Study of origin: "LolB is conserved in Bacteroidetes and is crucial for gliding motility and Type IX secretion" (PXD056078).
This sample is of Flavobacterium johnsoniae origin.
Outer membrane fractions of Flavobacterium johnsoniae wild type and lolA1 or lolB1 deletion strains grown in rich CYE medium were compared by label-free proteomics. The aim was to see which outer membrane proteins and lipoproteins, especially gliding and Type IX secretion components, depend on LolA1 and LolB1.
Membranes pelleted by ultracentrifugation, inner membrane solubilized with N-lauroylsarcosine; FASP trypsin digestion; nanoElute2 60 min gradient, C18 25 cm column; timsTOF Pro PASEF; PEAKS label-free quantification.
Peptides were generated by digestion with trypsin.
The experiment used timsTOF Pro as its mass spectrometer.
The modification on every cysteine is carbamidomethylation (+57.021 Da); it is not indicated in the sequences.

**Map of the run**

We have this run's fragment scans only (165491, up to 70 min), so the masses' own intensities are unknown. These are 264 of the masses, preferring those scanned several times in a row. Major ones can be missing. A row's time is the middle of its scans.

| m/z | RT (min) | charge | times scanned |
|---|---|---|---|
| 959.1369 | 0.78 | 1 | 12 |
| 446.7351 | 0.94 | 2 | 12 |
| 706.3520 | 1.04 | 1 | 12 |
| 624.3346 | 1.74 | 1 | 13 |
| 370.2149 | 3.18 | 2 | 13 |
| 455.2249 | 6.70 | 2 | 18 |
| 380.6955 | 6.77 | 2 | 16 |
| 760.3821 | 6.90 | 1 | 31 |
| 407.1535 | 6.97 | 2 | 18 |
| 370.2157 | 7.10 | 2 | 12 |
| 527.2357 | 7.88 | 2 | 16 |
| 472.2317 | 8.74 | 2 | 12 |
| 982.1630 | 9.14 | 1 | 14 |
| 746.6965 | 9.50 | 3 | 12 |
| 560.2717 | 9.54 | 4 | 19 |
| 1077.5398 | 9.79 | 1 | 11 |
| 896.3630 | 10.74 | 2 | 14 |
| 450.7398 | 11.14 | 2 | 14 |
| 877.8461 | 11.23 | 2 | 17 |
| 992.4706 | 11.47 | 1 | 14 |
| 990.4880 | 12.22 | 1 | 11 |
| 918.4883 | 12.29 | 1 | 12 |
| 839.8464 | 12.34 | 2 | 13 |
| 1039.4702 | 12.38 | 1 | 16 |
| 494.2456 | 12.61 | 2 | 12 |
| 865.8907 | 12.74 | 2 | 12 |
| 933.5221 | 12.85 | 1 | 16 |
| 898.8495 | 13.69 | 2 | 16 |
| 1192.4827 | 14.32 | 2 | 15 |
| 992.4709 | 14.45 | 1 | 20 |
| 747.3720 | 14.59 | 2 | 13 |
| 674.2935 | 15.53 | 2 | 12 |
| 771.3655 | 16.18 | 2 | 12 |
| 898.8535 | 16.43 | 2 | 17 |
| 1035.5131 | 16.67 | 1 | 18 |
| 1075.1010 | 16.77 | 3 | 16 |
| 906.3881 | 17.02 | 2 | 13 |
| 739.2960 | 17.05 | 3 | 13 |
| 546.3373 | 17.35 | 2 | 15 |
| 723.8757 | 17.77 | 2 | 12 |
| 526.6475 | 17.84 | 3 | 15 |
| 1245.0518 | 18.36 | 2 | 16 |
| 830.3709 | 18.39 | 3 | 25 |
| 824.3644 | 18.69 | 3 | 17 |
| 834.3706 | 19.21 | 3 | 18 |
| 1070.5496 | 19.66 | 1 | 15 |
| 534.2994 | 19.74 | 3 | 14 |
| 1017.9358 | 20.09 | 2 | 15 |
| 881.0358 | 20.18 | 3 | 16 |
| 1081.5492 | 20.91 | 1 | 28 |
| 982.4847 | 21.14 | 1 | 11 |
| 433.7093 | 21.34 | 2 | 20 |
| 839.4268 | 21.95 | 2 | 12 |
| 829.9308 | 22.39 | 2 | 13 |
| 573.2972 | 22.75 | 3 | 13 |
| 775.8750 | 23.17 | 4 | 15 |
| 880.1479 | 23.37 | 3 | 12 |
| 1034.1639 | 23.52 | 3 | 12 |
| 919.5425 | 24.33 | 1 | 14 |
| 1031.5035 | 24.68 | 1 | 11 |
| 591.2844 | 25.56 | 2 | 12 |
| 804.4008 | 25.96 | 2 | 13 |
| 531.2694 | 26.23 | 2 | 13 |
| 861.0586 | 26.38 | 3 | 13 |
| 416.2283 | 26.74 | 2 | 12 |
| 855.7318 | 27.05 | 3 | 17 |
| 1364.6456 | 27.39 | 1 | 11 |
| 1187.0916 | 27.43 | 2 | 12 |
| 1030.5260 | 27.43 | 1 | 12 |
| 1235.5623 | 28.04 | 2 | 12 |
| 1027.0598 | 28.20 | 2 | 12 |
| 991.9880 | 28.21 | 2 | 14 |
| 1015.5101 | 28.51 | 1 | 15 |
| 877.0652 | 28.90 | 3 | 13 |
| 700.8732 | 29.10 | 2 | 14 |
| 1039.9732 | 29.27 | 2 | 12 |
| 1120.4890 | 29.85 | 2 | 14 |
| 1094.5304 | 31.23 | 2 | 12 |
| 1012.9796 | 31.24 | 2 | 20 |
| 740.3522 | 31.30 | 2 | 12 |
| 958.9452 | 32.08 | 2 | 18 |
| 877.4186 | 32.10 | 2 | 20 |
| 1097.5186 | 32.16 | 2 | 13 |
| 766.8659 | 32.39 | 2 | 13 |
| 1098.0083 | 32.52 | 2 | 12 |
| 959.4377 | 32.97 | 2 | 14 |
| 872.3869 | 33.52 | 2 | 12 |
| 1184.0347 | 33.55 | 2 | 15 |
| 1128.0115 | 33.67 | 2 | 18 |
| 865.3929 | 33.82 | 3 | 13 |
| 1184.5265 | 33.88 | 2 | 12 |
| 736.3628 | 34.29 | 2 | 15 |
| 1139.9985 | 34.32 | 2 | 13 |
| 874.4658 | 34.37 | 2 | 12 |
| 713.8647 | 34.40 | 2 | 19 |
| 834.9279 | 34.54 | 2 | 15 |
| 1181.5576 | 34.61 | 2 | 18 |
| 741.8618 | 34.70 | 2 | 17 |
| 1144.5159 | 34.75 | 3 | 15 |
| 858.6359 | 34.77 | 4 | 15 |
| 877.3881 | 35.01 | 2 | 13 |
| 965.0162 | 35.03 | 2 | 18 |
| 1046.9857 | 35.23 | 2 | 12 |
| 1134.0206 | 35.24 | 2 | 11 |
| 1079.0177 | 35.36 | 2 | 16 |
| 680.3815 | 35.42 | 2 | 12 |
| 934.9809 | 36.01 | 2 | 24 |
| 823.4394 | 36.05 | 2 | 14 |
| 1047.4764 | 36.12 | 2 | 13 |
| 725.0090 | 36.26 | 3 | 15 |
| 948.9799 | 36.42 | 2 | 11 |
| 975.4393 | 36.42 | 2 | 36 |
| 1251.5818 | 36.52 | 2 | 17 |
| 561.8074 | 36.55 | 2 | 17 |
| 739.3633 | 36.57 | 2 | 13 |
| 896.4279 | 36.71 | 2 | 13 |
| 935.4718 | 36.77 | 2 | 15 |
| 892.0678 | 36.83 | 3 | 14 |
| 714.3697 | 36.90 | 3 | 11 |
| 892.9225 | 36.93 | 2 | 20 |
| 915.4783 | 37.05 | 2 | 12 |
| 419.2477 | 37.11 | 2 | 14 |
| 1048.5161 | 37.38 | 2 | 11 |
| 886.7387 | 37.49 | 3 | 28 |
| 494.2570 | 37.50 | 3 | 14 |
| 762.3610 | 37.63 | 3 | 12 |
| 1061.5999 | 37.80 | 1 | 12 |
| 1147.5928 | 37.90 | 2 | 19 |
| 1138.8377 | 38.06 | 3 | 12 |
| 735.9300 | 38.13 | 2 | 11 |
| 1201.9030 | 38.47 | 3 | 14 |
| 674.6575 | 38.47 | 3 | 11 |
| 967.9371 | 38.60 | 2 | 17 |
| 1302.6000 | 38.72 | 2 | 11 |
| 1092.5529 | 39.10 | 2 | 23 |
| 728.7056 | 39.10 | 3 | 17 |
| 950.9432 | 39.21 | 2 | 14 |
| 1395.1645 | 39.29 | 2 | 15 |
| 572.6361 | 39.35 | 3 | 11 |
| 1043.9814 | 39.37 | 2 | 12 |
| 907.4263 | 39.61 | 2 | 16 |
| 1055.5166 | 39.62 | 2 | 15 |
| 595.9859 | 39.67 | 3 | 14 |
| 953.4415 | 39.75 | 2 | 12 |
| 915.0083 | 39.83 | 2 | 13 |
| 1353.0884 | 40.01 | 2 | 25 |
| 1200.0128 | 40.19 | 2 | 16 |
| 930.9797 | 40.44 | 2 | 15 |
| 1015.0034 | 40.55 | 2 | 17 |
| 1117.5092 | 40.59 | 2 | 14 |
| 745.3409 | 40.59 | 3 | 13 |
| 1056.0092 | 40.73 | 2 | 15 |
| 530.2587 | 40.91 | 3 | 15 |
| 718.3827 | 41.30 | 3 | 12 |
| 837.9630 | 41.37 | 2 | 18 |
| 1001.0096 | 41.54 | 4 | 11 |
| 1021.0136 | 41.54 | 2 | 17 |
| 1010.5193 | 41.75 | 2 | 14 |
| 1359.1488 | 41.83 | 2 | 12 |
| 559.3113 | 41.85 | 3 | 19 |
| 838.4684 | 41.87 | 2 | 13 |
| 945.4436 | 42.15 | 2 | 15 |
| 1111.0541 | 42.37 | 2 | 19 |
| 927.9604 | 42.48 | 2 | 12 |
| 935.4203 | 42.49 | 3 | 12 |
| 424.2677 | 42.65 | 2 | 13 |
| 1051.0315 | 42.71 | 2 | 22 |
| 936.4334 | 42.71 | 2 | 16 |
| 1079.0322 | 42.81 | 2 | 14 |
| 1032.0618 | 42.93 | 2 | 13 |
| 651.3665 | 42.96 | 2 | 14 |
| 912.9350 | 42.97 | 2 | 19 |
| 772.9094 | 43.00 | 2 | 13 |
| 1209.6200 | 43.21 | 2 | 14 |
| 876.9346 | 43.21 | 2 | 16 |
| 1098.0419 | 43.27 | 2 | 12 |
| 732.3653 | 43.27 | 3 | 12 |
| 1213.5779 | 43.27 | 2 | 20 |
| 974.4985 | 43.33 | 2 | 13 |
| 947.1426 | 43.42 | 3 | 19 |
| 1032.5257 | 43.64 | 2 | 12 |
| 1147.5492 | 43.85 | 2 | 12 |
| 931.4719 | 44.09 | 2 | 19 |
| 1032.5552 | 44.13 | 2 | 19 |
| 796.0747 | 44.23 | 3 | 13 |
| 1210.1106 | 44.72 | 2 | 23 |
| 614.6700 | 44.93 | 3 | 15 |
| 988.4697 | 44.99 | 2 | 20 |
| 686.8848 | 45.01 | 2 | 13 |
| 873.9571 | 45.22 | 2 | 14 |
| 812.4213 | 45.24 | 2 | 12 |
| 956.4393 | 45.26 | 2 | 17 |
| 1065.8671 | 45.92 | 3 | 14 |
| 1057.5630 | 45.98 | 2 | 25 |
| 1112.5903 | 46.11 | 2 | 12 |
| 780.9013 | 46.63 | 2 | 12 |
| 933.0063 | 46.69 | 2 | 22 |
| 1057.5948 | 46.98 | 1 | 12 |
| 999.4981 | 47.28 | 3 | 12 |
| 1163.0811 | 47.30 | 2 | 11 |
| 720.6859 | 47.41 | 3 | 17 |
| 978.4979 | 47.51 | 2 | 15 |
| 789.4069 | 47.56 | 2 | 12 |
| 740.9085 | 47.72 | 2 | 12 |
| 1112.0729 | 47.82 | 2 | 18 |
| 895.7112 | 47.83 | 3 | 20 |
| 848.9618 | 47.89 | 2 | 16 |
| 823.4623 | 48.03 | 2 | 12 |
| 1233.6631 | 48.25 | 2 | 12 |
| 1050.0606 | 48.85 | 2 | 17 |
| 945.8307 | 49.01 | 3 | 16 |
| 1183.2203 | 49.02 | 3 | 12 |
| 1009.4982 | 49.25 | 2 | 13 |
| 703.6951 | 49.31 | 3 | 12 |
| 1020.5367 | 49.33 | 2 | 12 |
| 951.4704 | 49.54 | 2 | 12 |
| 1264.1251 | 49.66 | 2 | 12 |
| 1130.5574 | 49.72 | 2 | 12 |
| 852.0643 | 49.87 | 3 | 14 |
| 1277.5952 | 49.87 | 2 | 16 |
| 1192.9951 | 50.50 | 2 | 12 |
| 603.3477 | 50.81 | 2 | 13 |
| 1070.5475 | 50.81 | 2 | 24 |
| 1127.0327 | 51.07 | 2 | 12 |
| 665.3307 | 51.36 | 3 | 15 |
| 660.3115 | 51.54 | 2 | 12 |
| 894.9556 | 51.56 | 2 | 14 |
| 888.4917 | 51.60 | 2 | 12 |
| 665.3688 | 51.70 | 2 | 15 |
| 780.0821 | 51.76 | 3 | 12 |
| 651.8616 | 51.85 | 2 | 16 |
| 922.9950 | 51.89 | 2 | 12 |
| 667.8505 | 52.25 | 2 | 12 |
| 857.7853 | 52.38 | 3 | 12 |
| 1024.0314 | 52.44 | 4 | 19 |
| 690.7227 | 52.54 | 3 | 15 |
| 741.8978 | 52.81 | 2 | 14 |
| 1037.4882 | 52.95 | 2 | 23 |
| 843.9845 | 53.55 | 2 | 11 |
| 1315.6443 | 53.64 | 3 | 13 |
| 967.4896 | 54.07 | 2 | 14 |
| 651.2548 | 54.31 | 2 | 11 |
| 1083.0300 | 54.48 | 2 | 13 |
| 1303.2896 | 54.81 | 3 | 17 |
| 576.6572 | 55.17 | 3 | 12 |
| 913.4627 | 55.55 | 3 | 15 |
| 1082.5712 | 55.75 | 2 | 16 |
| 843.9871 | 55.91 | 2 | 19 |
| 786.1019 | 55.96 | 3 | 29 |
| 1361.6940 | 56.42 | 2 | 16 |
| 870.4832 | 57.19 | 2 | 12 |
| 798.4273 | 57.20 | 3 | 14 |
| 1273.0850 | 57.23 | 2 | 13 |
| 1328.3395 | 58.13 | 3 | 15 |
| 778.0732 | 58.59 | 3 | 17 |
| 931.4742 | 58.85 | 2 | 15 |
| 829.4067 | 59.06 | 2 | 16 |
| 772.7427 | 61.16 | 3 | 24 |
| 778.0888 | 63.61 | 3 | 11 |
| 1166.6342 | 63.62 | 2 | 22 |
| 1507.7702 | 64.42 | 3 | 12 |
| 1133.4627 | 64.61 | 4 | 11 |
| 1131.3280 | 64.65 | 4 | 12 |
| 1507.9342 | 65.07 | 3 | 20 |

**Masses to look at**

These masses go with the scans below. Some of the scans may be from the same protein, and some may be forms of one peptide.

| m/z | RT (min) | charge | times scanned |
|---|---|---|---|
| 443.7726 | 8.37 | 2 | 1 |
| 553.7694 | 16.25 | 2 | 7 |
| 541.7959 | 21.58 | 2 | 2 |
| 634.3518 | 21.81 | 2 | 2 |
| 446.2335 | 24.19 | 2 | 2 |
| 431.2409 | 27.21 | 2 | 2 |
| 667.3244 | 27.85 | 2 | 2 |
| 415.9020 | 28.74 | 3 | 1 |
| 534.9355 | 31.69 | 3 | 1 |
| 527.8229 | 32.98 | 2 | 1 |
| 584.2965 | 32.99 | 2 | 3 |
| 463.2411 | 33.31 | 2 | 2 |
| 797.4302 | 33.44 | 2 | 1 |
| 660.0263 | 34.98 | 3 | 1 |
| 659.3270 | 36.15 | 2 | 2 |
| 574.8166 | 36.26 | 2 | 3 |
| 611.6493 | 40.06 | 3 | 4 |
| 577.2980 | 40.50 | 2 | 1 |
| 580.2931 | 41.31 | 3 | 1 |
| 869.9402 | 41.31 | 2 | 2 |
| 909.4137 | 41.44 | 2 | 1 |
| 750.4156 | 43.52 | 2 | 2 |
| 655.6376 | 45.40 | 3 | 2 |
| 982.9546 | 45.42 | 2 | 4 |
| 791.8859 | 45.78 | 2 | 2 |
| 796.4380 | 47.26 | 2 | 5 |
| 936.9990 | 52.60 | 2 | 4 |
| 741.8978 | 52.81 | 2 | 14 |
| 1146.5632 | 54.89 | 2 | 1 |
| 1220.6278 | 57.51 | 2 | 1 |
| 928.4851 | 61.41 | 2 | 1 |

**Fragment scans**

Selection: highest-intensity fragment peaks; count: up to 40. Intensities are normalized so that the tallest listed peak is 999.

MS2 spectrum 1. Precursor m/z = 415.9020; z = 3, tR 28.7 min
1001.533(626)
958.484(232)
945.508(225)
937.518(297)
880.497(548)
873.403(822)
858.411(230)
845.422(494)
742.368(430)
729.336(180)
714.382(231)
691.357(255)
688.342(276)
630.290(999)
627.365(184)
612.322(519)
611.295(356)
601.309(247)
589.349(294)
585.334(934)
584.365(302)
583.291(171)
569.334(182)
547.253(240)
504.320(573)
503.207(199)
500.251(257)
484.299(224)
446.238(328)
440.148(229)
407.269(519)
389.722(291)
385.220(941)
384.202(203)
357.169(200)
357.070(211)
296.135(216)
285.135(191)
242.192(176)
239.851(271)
Possible identities:
1) LDRVEEPFIK (0.30)
Protein: Elongation factor 4 (lepA, A5FLU8), if the peptide is right
Matched peaks:
385.220	b3
407.269	y3
504.320	y4
714.382	a6
742.368	b6

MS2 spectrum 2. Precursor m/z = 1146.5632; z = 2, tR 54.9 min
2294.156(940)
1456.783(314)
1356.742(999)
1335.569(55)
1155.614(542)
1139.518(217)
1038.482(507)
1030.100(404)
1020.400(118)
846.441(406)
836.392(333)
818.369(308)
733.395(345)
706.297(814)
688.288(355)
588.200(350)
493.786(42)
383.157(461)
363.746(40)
Possible identities:
1) EFDMTVITTVPNVSYLAYTK (0.60)
Protein: Elongation factor 4 (lepA, A5FLU8), if the peptide is right
Matched peaks:
818.369	b7-18
836.392	b7
1038.482	b9
1155.614	y10
1456.783	y13

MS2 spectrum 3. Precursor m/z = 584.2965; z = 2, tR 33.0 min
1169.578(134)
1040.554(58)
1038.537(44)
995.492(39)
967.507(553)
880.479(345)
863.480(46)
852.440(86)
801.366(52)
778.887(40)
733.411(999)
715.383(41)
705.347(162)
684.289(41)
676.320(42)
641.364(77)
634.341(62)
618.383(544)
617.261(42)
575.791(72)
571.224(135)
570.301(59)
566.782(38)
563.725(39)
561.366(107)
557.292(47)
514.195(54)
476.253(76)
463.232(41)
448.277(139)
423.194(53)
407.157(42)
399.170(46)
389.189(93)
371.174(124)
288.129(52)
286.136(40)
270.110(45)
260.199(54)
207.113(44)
Possible identities:
1) EASFDGLSTIK (0.99)
Protein: Transglycosylase (SAMN05444388_10821, A0A1M5R6H7)
Matched peaks:
260.199	y2
270.110	b3-18
407.157	int SFDG
448.277	y4
561.366	y5
575.791	p-17(2+)
618.383	y6
733.411	y7
880.479	y8
967.507	y9
1038.537	y10

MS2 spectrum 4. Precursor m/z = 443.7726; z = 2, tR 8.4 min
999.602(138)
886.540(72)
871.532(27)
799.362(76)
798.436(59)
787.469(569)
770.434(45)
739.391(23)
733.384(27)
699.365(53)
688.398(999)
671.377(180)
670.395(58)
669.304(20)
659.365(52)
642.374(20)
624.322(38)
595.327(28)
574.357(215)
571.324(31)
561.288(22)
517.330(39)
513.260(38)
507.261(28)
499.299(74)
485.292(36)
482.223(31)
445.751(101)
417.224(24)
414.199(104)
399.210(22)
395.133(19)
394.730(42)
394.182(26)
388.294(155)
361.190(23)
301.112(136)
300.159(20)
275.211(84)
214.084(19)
Possible identities:
1) VVNGEIKK (0.99)
Protein: Elongation factor 4 (lepA, A5FLU8)
Matched peaks:
275.211	y2
388.294	y3
414.199	int NGEI
482.223	b5-17
517.330	y4
574.357	y5
670.395	y6-18
671.377	y6-17
688.398	y6
770.434	y7-17
787.469	y7
886.540	p

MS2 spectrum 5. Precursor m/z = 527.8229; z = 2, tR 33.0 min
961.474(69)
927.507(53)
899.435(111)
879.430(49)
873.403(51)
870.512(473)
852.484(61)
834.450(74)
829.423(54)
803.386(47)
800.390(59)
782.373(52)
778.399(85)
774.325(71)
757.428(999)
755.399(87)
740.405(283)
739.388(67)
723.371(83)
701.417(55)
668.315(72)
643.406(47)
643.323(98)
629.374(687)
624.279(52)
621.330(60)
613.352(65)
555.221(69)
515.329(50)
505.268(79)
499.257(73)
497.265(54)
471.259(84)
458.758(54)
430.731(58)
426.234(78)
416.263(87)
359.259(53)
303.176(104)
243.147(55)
Possible identities:
1) AIIQNVLQR (0.99)
Protein: Transglycosylase (SAMN05444388_10821, A0A1M5R6H7)
Matched peaks:
303.176	y2
416.263	y3
515.329	y4
629.374	y5
740.405	y6-17
757.428	y6
870.512	y7

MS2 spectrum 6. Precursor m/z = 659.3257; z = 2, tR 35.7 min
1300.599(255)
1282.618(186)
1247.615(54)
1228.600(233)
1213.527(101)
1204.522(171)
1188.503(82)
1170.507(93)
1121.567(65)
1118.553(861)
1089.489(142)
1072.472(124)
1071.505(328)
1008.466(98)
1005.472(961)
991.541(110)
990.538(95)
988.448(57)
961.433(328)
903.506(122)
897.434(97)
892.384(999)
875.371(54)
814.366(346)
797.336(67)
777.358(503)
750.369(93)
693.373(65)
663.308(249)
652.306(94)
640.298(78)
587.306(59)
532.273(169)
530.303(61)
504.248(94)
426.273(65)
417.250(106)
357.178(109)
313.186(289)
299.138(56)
Possible identities:
1) AQLLDNMDLER (0.99)
Protein: Elongation factor 4 (lepA, A5FLU8)
Matched peaks:
313.186	b3
417.250	y3
426.273	b4
532.273	y4
663.308	y5
777.358	y6
875.371	y7-17
892.384	y7
988.448	y8-17
1005.472	y8
1118.553	y9
1228.600	y10-18
Likely also present: IDQFYDM[Oxidation]IEK, 2+, precursor 659.30. Ions: b3 357.178, b4 504.248, y6 814.366, y7 961.433, y8 1089.489, y9 1204.522

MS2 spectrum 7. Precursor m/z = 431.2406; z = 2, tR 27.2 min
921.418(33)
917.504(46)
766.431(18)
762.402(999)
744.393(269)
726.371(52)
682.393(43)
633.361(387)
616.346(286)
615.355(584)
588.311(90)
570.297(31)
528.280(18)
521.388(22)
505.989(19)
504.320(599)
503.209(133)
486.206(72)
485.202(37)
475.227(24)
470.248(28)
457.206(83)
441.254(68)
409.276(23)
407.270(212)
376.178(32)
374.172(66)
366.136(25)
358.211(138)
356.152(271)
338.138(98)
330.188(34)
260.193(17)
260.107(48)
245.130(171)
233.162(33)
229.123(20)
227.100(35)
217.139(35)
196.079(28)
Possible identities:
1) VEEPFIK (0.99)
Protein: Elongation factor 4 (lepA, A5FLU8)
Matched peaks:
245.130	int PF
260.193	y2
358.211	int PFI
374.172	int EPF
407.270	y3
504.320	y4
615.355	y5-18
616.346	y5-17
633.361	y5
744.393	y6-18
762.402	y6

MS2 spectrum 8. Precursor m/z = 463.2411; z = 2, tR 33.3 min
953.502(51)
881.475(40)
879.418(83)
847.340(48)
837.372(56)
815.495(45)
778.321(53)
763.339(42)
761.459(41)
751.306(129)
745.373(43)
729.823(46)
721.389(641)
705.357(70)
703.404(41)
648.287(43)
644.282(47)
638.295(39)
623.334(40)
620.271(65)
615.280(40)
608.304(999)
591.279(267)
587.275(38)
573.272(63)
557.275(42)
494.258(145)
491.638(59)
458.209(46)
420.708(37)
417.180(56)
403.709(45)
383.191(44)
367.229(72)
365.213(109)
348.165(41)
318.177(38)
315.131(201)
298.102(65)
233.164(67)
Possible identities:
1) GFINEAFK (0.98)
Protein: Transglycosylase (SAMN05444388_10821, A0A1M5R6H7)
Matched peaks:
318.177	b3
365.213	y3
494.258	y4
591.279	y5-17
608.304	y5
615.280	b6-17
721.389	y6

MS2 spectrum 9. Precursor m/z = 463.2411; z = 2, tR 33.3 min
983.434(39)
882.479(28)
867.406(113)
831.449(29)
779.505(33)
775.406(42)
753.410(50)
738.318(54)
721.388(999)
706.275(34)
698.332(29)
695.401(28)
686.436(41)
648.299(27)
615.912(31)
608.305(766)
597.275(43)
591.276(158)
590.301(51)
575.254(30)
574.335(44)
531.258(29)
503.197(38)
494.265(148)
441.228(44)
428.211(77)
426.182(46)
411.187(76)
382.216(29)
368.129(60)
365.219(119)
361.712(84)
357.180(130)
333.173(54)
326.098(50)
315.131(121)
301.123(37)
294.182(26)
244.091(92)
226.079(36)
Same precursor as scan 8 and at about the same time. Recurring here: that scan's y3, y4, y5 and y6.
Possible identities:
1) GFINEAFK (0.99)
Protein: Transglycosylase (SAMN05444388_10821, A0A1M5R6H7)
Matched peaks:
244.091	int NE
294.182	y2
315.131	int NEA
357.180	int INE
365.219	y3
494.265	y4
591.276	y5-17
608.305	y5
721.388	y6

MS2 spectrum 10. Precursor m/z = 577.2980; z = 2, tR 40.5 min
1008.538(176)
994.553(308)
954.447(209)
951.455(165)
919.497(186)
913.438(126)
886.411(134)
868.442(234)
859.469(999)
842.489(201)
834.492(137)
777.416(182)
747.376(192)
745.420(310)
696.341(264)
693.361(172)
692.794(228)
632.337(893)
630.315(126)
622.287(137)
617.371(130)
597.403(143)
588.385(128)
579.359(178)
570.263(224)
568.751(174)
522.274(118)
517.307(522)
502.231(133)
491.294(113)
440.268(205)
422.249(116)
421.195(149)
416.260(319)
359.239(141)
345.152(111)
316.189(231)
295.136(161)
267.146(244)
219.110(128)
Possible identities:
1) FFNLDTGAIR (0.90)
Protein: Transglycosylase (SAMN05444388_10821, A0A1M5R6H7)
Matched peaks:
267.146	a2
359.239	y3
416.260	y4
517.307	y5
522.274	b4
632.337	y6
745.420	y7
859.469	y8

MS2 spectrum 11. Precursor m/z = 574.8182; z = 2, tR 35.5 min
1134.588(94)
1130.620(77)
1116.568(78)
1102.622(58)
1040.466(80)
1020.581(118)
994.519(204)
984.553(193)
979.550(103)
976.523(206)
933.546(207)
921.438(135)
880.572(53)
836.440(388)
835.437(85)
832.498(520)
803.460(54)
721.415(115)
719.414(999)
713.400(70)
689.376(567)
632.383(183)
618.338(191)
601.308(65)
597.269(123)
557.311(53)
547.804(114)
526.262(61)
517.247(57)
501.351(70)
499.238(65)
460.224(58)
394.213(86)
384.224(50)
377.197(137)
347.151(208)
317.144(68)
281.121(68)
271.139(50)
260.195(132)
Possible identities:
1) GASTISMQLIK (0.99)
Protein: Transglycosylase (SAMN05444388_10821, A0A1M5R6H7)
Matched peaks:
260.195	y2
317.144	b4
460.224	int ISMQ
632.383	y5
719.414	y6
832.498	y7
933.546	y8
1020.581	y9

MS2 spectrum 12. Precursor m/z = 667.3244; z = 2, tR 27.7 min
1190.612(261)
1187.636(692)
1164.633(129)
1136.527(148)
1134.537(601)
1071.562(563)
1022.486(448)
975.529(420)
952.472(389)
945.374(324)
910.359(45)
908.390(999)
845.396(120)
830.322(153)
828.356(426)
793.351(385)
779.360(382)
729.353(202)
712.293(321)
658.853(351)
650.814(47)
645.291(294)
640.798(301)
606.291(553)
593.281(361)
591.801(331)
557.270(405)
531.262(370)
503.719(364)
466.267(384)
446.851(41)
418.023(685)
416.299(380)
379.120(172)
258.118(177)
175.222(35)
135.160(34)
Compared with scan 6, this peptide measures about 16.00 Da heavier. Moved by the same mass: that scan's y6 to 793.351, y7 to 908.390, y9 to 1134.537.
Possible identities:
1) AQLLDNM[Oxidation]DLER (0.90)
Protein: Elongation factor 4 (lepA, A5FLU8)
Matched peaks:
729.353	y6-64
793.351	y6
908.390	y7
1134.537	y9

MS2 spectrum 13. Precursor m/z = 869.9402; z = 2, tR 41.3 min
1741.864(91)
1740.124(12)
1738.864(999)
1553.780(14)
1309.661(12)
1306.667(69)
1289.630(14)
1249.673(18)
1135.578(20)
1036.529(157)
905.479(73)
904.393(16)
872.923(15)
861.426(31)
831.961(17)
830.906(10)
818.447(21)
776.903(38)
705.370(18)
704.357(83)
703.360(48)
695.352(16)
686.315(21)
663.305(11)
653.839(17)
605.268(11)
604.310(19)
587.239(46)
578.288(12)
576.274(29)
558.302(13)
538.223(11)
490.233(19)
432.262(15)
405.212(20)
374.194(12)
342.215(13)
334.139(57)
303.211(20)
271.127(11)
Possible identities:
1) ADFVGNVMSLCIEKR (0.99)
Protein: Elongation factor 4 (lepA, A5FLU8)
Matched peaks:
303.211	y2
334.139	b3
432.262	y3
490.233	b5
587.239	b6-17
653.839	y11(2+)
686.315	b7-17
703.360	y12(2+)
705.370	y5
776.903	y13(2+)
818.447	y6
861.426	p-17(2+)
904.393	b9-17
905.479	y7
1036.529	y8
1135.578	y9
1289.630	y11-17
1306.667	y11
1738.864	p

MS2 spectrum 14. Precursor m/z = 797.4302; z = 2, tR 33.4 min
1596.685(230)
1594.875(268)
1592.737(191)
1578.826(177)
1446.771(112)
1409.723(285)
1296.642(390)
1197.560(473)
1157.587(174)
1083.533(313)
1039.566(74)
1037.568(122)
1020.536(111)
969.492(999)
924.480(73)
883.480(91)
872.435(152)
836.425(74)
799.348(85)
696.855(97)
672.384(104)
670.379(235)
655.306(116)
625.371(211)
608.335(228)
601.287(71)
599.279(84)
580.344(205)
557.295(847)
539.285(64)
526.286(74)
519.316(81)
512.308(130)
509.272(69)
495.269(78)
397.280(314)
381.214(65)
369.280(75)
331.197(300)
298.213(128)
Possible identities:
1) ALIVNNPSDLPEPSK (0.99)
Protein: Elongation factor 4 (lepA, A5FLU8)
Matched peaks:
298.213	b3
331.197	y3
397.280	b4
539.285	y5-18
557.295	y5
608.335	b6-17
625.371	b6
670.379	y6
696.855	y13-17(2+)
872.435	y8
924.480	b9
969.492	y9
1020.536	b10-17
1037.568	b10
1083.533	y10
1197.560	y11
1296.642	y12
1409.723	y13

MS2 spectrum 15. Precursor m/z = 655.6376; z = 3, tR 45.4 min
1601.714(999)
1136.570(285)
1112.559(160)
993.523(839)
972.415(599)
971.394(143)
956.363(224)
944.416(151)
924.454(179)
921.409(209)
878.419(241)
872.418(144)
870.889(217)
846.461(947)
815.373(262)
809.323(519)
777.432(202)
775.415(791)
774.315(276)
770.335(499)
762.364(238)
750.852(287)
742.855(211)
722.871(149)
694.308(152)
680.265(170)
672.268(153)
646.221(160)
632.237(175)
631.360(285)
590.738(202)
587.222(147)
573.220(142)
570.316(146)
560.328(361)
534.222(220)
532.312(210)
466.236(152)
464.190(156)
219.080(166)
Possible identities:
1) FMATDNEYFADEIGTLK (0.90)
Protein: Elongation factor 4 (lepA, A5FLU8)
Matched peaks:
680.265	b6
775.415	y7
809.323	b7
846.461	y8
993.523	y9

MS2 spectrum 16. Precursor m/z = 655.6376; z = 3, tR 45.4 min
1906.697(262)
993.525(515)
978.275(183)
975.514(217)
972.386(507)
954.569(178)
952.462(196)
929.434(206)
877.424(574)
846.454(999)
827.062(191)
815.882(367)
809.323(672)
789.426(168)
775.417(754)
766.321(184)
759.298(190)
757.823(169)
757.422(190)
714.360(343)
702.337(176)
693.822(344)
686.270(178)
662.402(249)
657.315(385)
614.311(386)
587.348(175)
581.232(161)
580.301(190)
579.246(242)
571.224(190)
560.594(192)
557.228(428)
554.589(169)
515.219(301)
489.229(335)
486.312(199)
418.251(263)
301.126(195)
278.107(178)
The same precursor as scan 15 and at about the same time. The peaks in common include scan 15's b7, y7, y8 and y9.
Possible identities:
1) FMATDNEYFADEIGTLK (0.90)
Protein: Elongation factor 4 (lepA, A5FLU8)
Matched peaks:
757.422	y7-18
775.417	y7
809.323	b7
846.454	y8
972.386	b8
975.514	y9-18
993.525	y9

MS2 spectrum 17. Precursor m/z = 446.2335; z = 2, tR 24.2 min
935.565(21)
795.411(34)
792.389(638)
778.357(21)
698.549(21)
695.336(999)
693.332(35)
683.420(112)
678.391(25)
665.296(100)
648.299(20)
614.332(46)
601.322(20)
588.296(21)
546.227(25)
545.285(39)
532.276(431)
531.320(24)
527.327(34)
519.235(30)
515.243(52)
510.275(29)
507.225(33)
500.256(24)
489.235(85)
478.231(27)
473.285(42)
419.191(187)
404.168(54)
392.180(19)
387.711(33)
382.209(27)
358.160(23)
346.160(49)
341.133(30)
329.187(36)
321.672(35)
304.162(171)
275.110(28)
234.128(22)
Possible identities:
1) VPYLDER (0.99)
Protein: Transglycosylase (SAMN05444388_10821, A0A1M5R6H7)
Matched peaks:
304.162	y2
358.160	int LDE
392.180	int YLD
419.191	y3
473.285	b4
489.235	int PYLD
515.243	y4-17
532.276	y4
588.296	b5
695.336	y5
792.389	y6

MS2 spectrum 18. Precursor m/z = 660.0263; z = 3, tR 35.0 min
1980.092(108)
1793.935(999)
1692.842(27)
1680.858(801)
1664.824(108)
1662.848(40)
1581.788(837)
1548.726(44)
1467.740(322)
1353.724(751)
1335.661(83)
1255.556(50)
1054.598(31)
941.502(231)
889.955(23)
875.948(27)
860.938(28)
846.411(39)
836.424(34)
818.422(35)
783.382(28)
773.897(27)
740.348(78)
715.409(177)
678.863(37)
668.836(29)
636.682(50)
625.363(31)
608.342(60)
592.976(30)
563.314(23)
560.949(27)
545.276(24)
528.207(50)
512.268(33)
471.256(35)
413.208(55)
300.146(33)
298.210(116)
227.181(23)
Relative to scan 14, the neutral mass is about 384.21 Da heavier. The peaks in common include scan 14's b3 and b6. Shifted by that mass: that scan's y3 to 715.409 (y6 here), y5 to 941.502 (y8 here), y6 to 1054.598 (y9 here), y10 to 1467.740 (y13 here), y11 to 1581.788 (y14 here).
Possible identities:
1) ALIVNNPSDLPEPSKLDR (0.90)
Protein: Elongation factor 4 (lepA, A5FLU8)
Matched peaks:
298.210	b3
471.256	y8(2+)
608.342	b6-17
625.363	b6
668.836	y12-17(2+)
715.409	y6
941.502	y8
1054.598	y9
1467.740	y13
1581.788	y14
1662.848	y15-18
1680.858	y15
1793.935	y16

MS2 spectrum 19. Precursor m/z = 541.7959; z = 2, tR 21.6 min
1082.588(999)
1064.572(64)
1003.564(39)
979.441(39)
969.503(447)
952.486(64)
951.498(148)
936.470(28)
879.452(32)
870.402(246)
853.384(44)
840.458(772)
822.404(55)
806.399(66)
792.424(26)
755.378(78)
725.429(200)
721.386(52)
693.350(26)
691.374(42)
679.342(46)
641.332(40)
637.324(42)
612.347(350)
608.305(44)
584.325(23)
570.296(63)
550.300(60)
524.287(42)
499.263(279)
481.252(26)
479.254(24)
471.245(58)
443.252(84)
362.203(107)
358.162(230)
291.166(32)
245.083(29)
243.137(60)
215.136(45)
Possible identities:
1) LEDIIHASGK (0.99)
Protein: Elongation factor 4 (lepA, A5FLU8)
Matched peaks:
215.136	a2
243.137	b2
291.166	y3
358.162	b3
362.203	y4
443.252	a4
471.245	b4
481.252	y5-18
499.263	y5
584.325	b5
612.347	y6
721.386	b6
725.429	y7
792.424	b7
840.458	y8
879.452	b8
936.470	b9
951.498	y9-18
969.503	y9
1082.588	p
Likely also present: DVDNAYM[Oxidation]IK, 2+, precursor 542.75. Ions: y4 570.296, y5 641.332, y6 755.378, y7 870.402

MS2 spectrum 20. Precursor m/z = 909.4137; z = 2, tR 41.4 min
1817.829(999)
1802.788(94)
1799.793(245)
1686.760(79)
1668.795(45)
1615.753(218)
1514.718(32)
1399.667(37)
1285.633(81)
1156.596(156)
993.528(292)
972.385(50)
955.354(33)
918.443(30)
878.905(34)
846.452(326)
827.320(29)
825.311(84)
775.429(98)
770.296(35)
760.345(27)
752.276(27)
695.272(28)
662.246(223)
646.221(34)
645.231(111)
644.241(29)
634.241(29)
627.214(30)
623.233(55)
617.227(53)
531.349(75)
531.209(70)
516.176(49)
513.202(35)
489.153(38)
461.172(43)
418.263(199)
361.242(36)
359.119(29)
Against scan 15, this peptide measures about 147.08 Da lighter. Recurring here: that scan's y7, y8 and y9. Moved by the same mass: that scan's b7 to 662.246 (b6 here).
Possible identities:
1) MATDNEYFADEIGTLK (0.99)
Protein: Elongation factor 4 (lepA, A5FLU8)
Matched peaks:
359.119	int DNE
361.242	y3
418.263	y4
516.176	b5-17
531.349	y5
644.241	b6-18
645.231	b6-17
662.246	b6
775.429	y7
825.311	b7
846.452	y8
955.354	b8-17
972.385	b8
993.528	y9
1156.596	y10
1285.633	y11
1399.667	y12
1514.718	y13
1615.753	y14
1668.795	y15-18
1686.760	y15
1817.829	p

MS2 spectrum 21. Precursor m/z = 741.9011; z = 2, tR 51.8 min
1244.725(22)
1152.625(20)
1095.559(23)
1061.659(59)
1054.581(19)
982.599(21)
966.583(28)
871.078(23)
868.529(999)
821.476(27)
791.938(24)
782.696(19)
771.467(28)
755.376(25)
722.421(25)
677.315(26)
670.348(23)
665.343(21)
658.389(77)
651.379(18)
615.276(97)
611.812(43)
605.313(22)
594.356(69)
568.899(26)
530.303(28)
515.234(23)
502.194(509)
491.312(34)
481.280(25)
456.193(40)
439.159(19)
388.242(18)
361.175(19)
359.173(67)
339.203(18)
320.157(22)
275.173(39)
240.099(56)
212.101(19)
Possible identities:
1) [Gln->pyro-Glu]-QQFDIPIQAAIGAK (0.99)
Protein: Elongation factor 4 (lepA, A5FLU8)
Matched peaks:
212.101	a2
240.099	b2
275.173	y3
339.203	int PIQ
359.173	a3
481.280	int PIQAA
491.312	y10(2+)
502.194	b4
615.276	b5
658.389	y7
771.467	y8
868.529	y9
1095.559	b10

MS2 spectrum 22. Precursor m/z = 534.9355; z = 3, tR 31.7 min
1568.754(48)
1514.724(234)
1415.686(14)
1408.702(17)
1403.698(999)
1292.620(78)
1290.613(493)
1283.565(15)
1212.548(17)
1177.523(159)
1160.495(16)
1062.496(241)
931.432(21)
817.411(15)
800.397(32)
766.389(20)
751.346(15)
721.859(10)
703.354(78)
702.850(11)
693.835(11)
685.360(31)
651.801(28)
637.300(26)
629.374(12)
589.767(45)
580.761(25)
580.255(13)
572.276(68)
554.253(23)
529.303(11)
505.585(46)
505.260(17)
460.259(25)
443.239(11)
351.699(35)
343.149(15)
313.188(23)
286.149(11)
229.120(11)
Relative to scan 6, the neutral mass is about 285.15 Da heavier. The peaks in common include scan 6's b3. Moved by the same mass: that scan's y4 to 817.411 (y6 here), y6 to 1062.496 (y8 here), y7 to 1177.523 (y9 here), y8 to 1290.613 (y10 here), y9 to 1403.698 (y11 here).
Possible identities:
1) AQLLDNMDLERER (0.99)
Protein: Elongation factor 4 (lepA, A5FLU8)
Matched peaks:
229.120	int LD
286.149	y2-18
313.188	b3
351.699	y5(2+)
443.239	y3-17
460.259	y3
572.276	y4-17
580.255	y9-18(2+)
580.761	y9-17(2+)
637.300	y10-17(2+)
685.360	y5-17
693.835	y11-17(2+)
766.389	y12(2+)
800.397	y6-17
817.411	y6
931.432	y7-17
1062.496	y8
1160.495	y9-17
1177.523	y9
1290.613	y10
1403.698	y11
1514.724	y12-17

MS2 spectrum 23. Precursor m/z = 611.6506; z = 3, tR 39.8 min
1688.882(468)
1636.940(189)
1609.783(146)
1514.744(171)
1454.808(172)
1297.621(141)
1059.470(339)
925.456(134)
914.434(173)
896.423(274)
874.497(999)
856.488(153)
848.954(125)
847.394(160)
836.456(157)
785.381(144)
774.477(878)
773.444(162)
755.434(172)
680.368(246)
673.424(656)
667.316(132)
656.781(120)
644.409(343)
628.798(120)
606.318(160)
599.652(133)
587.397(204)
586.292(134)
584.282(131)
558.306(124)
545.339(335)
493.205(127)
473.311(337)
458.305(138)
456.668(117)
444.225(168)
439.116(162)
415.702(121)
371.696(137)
Possible identities:
1) SGSELHIDGYTSIVNLK (0.90)
Protein: Transglycosylase (SAMN05444388_10821, A0A1M5R6H7)
Matched peaks:
473.311	y4
673.424	y6
680.368	y12(2+)
774.477	y7
896.423	b9
1059.470	b10
1454.808	y13-18
1688.882	y15

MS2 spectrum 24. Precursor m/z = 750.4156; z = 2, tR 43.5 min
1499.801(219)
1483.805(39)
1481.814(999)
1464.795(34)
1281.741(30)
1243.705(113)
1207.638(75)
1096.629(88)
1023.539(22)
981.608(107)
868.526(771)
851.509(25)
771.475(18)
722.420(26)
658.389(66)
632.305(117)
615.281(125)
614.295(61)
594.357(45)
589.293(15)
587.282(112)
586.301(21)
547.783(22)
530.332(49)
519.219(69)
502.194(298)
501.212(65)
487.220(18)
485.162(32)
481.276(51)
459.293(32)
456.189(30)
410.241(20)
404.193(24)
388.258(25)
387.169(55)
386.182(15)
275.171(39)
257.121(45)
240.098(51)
Against scan 21, this peptide measures about 17.03 Da heavier. Recurring here: scan 21's y3, y7, y8 and y9. Shifted by that mass: that scan's b2 to 257.121, b4 to 519.219, b5 to 632.305.
Possible identities:
1) QQFDIPIQAAIGAK (0.99)
Protein: Elongation factor 4 (lepA, A5FLU8)
Matched peaks:
240.098	b2-17
257.121	b2
275.171	y3
386.182	b3-18
387.169	b3-17
388.258	y4
404.193	b3
410.241	int PIQA
459.293	y5
481.276	int PIQAA
501.212	b4-18
502.194	b4-17
519.219	b4
530.332	y6
594.357	int PIQAAI
614.295	b5-18
615.281	b5-17
632.305	b5
658.389	y7
771.475	y8
851.509	y9-17
868.526	y9
981.608	y10
1023.539	b9-18
1096.629	y11
1207.638	b11-18
1243.705	y12

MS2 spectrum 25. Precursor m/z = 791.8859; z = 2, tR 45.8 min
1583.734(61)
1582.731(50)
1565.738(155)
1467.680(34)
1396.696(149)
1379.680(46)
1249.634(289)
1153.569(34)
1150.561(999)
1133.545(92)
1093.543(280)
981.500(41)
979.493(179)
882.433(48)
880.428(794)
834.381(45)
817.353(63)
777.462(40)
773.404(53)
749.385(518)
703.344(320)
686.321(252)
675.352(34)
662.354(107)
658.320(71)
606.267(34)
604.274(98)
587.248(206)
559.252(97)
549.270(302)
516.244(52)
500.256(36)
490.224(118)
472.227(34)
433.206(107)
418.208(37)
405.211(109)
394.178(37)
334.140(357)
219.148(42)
Compared with scan 13, this peptide measures about 156.11 Da lighter. Recurring here: scan 13's b3 and b5. Shifted by that mass: scan 13's y5 to 549.270 (y4 here), y6 to 662.354 (y5 here), y7 to 749.385 (y6 here), y8 to 880.428 (y7 here), y11 to 1150.561 (y10 here).
Possible identities:
1) ADFVGNVMSLCIEK (0.99)
Protein: Elongation factor 4 (lepA, A5FLU8)
Matched peaks:
334.140	b3
405.211	a4
418.208	int FVGN
433.206	b4
490.224	b5
549.270	y4
587.248	b6-17
604.274	b6
662.354	y5
686.321	b7-17
703.344	b7
749.385	y6
817.353	b8-17
834.381	b8
880.428	y7
979.493	y8
1093.543	y9
1133.545	y10-17
1150.561	y10
1249.634	y11
1379.680	y12-17
1396.696	y12

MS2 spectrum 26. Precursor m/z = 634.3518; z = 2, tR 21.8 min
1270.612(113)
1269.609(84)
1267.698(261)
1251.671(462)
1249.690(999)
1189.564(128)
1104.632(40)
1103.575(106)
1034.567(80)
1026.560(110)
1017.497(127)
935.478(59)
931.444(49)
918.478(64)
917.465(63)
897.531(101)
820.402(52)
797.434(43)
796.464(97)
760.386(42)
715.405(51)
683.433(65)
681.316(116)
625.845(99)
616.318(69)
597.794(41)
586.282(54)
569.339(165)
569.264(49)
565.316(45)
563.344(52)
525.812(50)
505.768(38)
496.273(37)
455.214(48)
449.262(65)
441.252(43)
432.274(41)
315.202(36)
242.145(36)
Possible identities:
1) QLETNIHVVSK (0.99)
Protein: Transglycosylase (SAMN05444388_10821, A0A1M5R6H7)
Matched peaks:
315.202	y3-18
432.274	y4
449.262	y8(2+)
455.214	b4-17
569.264	b5-17
569.339	y5
586.282	b5
625.845	p-17(2+)
796.464	y7
897.531	y8
918.478	b8-17
935.478	b8
1026.560	y9
1034.567	b9
1103.575	b10-18
1267.698	p

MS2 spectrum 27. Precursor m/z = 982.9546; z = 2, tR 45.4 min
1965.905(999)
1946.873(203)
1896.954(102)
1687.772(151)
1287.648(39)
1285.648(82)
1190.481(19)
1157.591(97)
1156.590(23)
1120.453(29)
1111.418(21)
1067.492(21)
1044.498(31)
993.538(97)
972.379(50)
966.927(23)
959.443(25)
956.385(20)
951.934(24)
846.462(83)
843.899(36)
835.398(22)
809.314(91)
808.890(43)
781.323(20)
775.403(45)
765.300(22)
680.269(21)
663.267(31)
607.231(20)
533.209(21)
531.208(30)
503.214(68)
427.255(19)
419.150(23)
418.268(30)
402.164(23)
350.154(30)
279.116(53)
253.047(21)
The same neutral mass as scan 15, in a different charge state and at about the same time. The peaks in common include that scan's b6, b7, y8 and y9.
Possible identities:
1) FMATDNEYFADEIGTLK (0.99)
Protein: Elongation factor 4 (lepA, A5FLU8)
Matched peaks:
279.116	b2
350.154	b3
402.164	int ATDN
418.268	y4
680.269	b6
781.323	a7
809.314	b7
835.398	y15-17(2+)
843.899	y15(2+)
846.462	y8
972.379	b8
993.538	y9
1156.590	y10
1190.481	b10
1285.648	y11

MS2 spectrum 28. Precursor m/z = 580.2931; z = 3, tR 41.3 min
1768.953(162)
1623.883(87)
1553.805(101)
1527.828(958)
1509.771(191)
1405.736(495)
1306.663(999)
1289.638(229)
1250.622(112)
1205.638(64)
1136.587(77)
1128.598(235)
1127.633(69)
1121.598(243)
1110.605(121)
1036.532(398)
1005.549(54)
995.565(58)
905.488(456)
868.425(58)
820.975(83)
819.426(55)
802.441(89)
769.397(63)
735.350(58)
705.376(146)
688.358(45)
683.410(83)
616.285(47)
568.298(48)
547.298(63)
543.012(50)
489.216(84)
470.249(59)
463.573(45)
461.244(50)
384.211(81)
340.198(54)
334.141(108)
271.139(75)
Same neutral mass as scan 13, in a different charge state and at about the same time. The peaks in common include that scan's b3, y5, y7, y8 and y11.
Possible identities:
1) ADFVGNVMSLCIEKR (0.90)
Protein: Elongation factor 4 (lepA, A5FLU8)
Matched peaks:
271.139	int VGN
334.141	b3
568.298	y9(2+)
705.376	y5
905.488	y7
1036.532	y8
1289.638	y11-17
1306.663	y11
1405.736	y12

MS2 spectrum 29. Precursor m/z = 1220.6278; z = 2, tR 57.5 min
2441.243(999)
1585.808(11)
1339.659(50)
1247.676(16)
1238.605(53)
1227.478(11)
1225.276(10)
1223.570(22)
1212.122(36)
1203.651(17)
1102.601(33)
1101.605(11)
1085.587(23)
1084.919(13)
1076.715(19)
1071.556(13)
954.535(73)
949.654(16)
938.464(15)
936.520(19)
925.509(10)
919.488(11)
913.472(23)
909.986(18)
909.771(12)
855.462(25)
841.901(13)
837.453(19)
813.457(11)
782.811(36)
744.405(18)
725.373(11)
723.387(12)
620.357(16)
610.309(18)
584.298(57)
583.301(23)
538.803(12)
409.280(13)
Possible identities:
1) LQLNDASLVFTPESSAALGFGFR (0.90)
Protein: Elongation factor 4 (lepA, A5FLU8)
Matched peaks:
583.301	y5
584.298	b5
837.453	b8-18
855.462	b8
936.520	b9-18
954.535	b9
1101.605	b10
1212.122	p-17(2+)
1238.605	y12
1339.659	y13
1585.808	y15

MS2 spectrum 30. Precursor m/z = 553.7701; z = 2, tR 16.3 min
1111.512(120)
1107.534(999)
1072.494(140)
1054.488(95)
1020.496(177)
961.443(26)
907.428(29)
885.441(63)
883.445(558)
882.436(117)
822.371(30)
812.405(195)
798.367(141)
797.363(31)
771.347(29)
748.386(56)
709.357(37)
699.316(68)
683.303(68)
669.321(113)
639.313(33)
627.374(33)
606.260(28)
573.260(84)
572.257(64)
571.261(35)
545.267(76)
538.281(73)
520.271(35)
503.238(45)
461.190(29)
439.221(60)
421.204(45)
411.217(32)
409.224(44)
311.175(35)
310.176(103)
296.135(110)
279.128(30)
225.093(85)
Possible identities:
1) SHAIQMEYK (0.90)
Protein: Elongation factor 4 (lepA, A5FLU8)
Matched peaks:
296.135	b3
310.176	y2
409.224	b4
421.204	y3-18
439.221	y3
797.363	b7
882.436	y7

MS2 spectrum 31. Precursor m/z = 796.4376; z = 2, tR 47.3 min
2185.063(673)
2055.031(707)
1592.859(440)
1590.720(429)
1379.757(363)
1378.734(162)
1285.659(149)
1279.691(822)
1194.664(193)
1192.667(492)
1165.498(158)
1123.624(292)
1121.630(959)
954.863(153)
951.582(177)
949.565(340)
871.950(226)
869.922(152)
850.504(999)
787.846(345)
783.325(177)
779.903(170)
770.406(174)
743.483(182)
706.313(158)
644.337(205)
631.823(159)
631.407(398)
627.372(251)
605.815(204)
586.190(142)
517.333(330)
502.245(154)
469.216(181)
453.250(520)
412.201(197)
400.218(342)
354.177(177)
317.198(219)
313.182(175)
Possible identities:
1) NVVSAGDVGYLISGIK (0.90)
Protein: Elongation factor 4 (lepA, A5FLU8)
Matched peaks:
313.182	b3
400.218	b4
453.250	b5-18
517.333	y5
631.823	y13-17(2+)
850.504	y8
949.565	y9
1121.630	y11
1192.667	y12
1279.691	y13
1378.734	y14

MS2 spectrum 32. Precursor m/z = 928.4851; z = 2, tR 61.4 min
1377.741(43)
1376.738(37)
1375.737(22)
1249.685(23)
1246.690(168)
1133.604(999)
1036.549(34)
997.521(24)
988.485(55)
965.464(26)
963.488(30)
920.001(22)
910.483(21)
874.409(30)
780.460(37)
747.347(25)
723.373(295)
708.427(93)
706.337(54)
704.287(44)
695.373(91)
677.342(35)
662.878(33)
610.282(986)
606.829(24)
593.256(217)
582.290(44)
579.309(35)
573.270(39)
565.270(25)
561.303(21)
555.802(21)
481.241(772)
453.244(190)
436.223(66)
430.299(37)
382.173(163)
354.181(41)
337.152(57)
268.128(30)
Possible identities:
1) [Gln->pyro-Glu]-QVGNVEIPQEAFMAVLK (0.90)
Protein: Elongation factor 4 (lepA, A5FLU8)
Matched peaks:
268.128	b3
382.173	b4
430.299	y4
453.244	a5
481.241	b5
573.270	int PQEAF
582.290	a6
593.256	b6-17
610.282	b6
695.373	a7
706.337	b7-17
723.373	b7
1036.549	y9
1133.604	y10
1246.690	y11
1375.737	y12
1376.738	y12 iso1
1377.741	y12 iso2

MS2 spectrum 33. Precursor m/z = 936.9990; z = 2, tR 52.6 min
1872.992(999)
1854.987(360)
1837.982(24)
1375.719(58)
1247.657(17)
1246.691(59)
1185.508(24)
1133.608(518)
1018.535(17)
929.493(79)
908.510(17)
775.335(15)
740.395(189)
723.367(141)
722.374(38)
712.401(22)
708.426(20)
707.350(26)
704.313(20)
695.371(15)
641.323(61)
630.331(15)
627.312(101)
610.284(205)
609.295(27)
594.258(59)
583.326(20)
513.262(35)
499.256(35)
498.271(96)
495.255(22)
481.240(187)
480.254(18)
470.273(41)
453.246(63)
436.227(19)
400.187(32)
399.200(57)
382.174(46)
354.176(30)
Against scan 32, this peptide measures about 17.03 Da heavier. Recurring here: scan 32's y10 and y11. Moved by the same mass: scan 32's b4 to 399.200, b5 to 498.271, b6 to 627.312, b7 to 740.395.
Possible identities:
1) QVGNVEIPQEAFMAVLK (0.90)
Protein: Elongation factor 4 (lepA, A5FLU8)
Matched peaks:
382.174	b4-17
399.200	b4
400.187	int GNVE
470.273	a5
480.254	b5-18
481.240	b5-17
498.271	b5
610.284	b6-17
627.312	b6
704.313	int PQEAFM
712.401	a7
723.367	b7-17
740.395	b7
1018.535	y9-18
1133.608	y10
1246.691	y11
1872.992	p

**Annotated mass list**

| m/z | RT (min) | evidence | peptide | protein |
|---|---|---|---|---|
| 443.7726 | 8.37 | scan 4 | VVNGEIKK | lepA |
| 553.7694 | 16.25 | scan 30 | SHAIQMEYK | lepA |
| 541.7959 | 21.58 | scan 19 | LEDIIHASGK | lepA |
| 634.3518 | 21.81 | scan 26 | QLETNIHVVSK | Transglycosylase (A0A1M5R6H7) |
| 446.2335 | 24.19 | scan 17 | VPYLDER | Transglycosylase (A0A1M5R6H7) |
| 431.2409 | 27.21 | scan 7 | VEEPFIK | lepA |
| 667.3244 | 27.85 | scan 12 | AQLLDNM[Oxidation]DLER | lepA |
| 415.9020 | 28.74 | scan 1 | LDRVEEPFIK (only a guess) | lepA, if the peptide is right |
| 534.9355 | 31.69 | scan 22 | AQLLDNMDLERER | lepA |
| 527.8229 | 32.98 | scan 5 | AIIQNVLQR | Transglycosylase (A0A1M5R6H7) |
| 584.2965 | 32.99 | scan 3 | EASFDGLSTIK | Transglycosylase (A0A1M5R6H7) |
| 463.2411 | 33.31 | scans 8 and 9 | GFINEAFK | Transglycosylase (A0A1M5R6H7) |
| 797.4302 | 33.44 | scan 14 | ALIVNNPSDLPEPSK | lepA |
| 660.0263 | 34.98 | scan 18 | ALIVNNPSDLPEPSKLDR | lepA |
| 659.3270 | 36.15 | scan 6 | AQLLDNMDLER | lepA |
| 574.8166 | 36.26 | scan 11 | GASTISMQLIK | Transglycosylase (A0A1M5R6H7) |
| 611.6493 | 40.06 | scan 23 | SGSELHIDGYTSIVNLK | Transglycosylase (A0A1M5R6H7) |
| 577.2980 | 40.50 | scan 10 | FFNLDTGAIR | Transglycosylase (A0A1M5R6H7) |
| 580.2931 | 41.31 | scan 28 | ADFVGNVMSLCIEKR | lepA |
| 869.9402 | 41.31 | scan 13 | ADFVGNVMSLCIEKR | lepA |
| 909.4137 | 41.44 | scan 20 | MATDNEYFADEIGTLK | lepA |
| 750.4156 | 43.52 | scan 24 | QQFDIPIQAAIGAK | lepA |
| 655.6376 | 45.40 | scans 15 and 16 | FMATDNEYFADEIGTLK | lepA |
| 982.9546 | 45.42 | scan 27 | FMATDNEYFADEIGTLK | lepA |
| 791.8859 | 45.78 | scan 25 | ADFVGNVMSLCIEK | lepA |
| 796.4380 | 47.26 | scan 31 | NVVSAGDVGYLISGIK | lepA |
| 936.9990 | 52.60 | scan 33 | QVGNVEIPQEAFMAVLK | lepA |
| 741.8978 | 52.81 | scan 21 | [Gln->pyro-Glu]-QQFDIPIQAAIGAK | lepA |
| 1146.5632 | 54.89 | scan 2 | EFDMTVITTVPNVSYLAYTK (uncertain) | lepA, if the peptide is right |
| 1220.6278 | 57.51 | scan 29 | LQLNDASLVFTPESSAALGFGFR | lepA |
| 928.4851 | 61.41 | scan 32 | [Gln->pyro-Glu]-QVGNVEIPQEAFMAVLK | lepA |

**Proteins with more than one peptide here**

- Scans 3, 5, 8, 9, 10, 11, 17, 23 and 26: 8 peptides of Transglycosylase (SAMN05444388_10821, A0A1M5R6H7). These scans cover residues 57-67, 192-202, 225-241, 261-277, 418-426, 464-471 and 486-496 of its 655 residues.
- Scans 4, 6, 7, 12, 13, 14, 15, 16, 18, 19, 20, 21, 22, 24, 25, 27, 28, 29, 30, 31, 32 and 33: 16 peptides of Elongation factor 4 (lepA, A5FLU8). These scans cover residues 38-50, 56-64, 154-163, 211-218, 224-240, 247-262, 316-338, 382-406, 413-427, 524-537 and 579-595 of its 598 residues. Scans 1 and 2 may belong here too.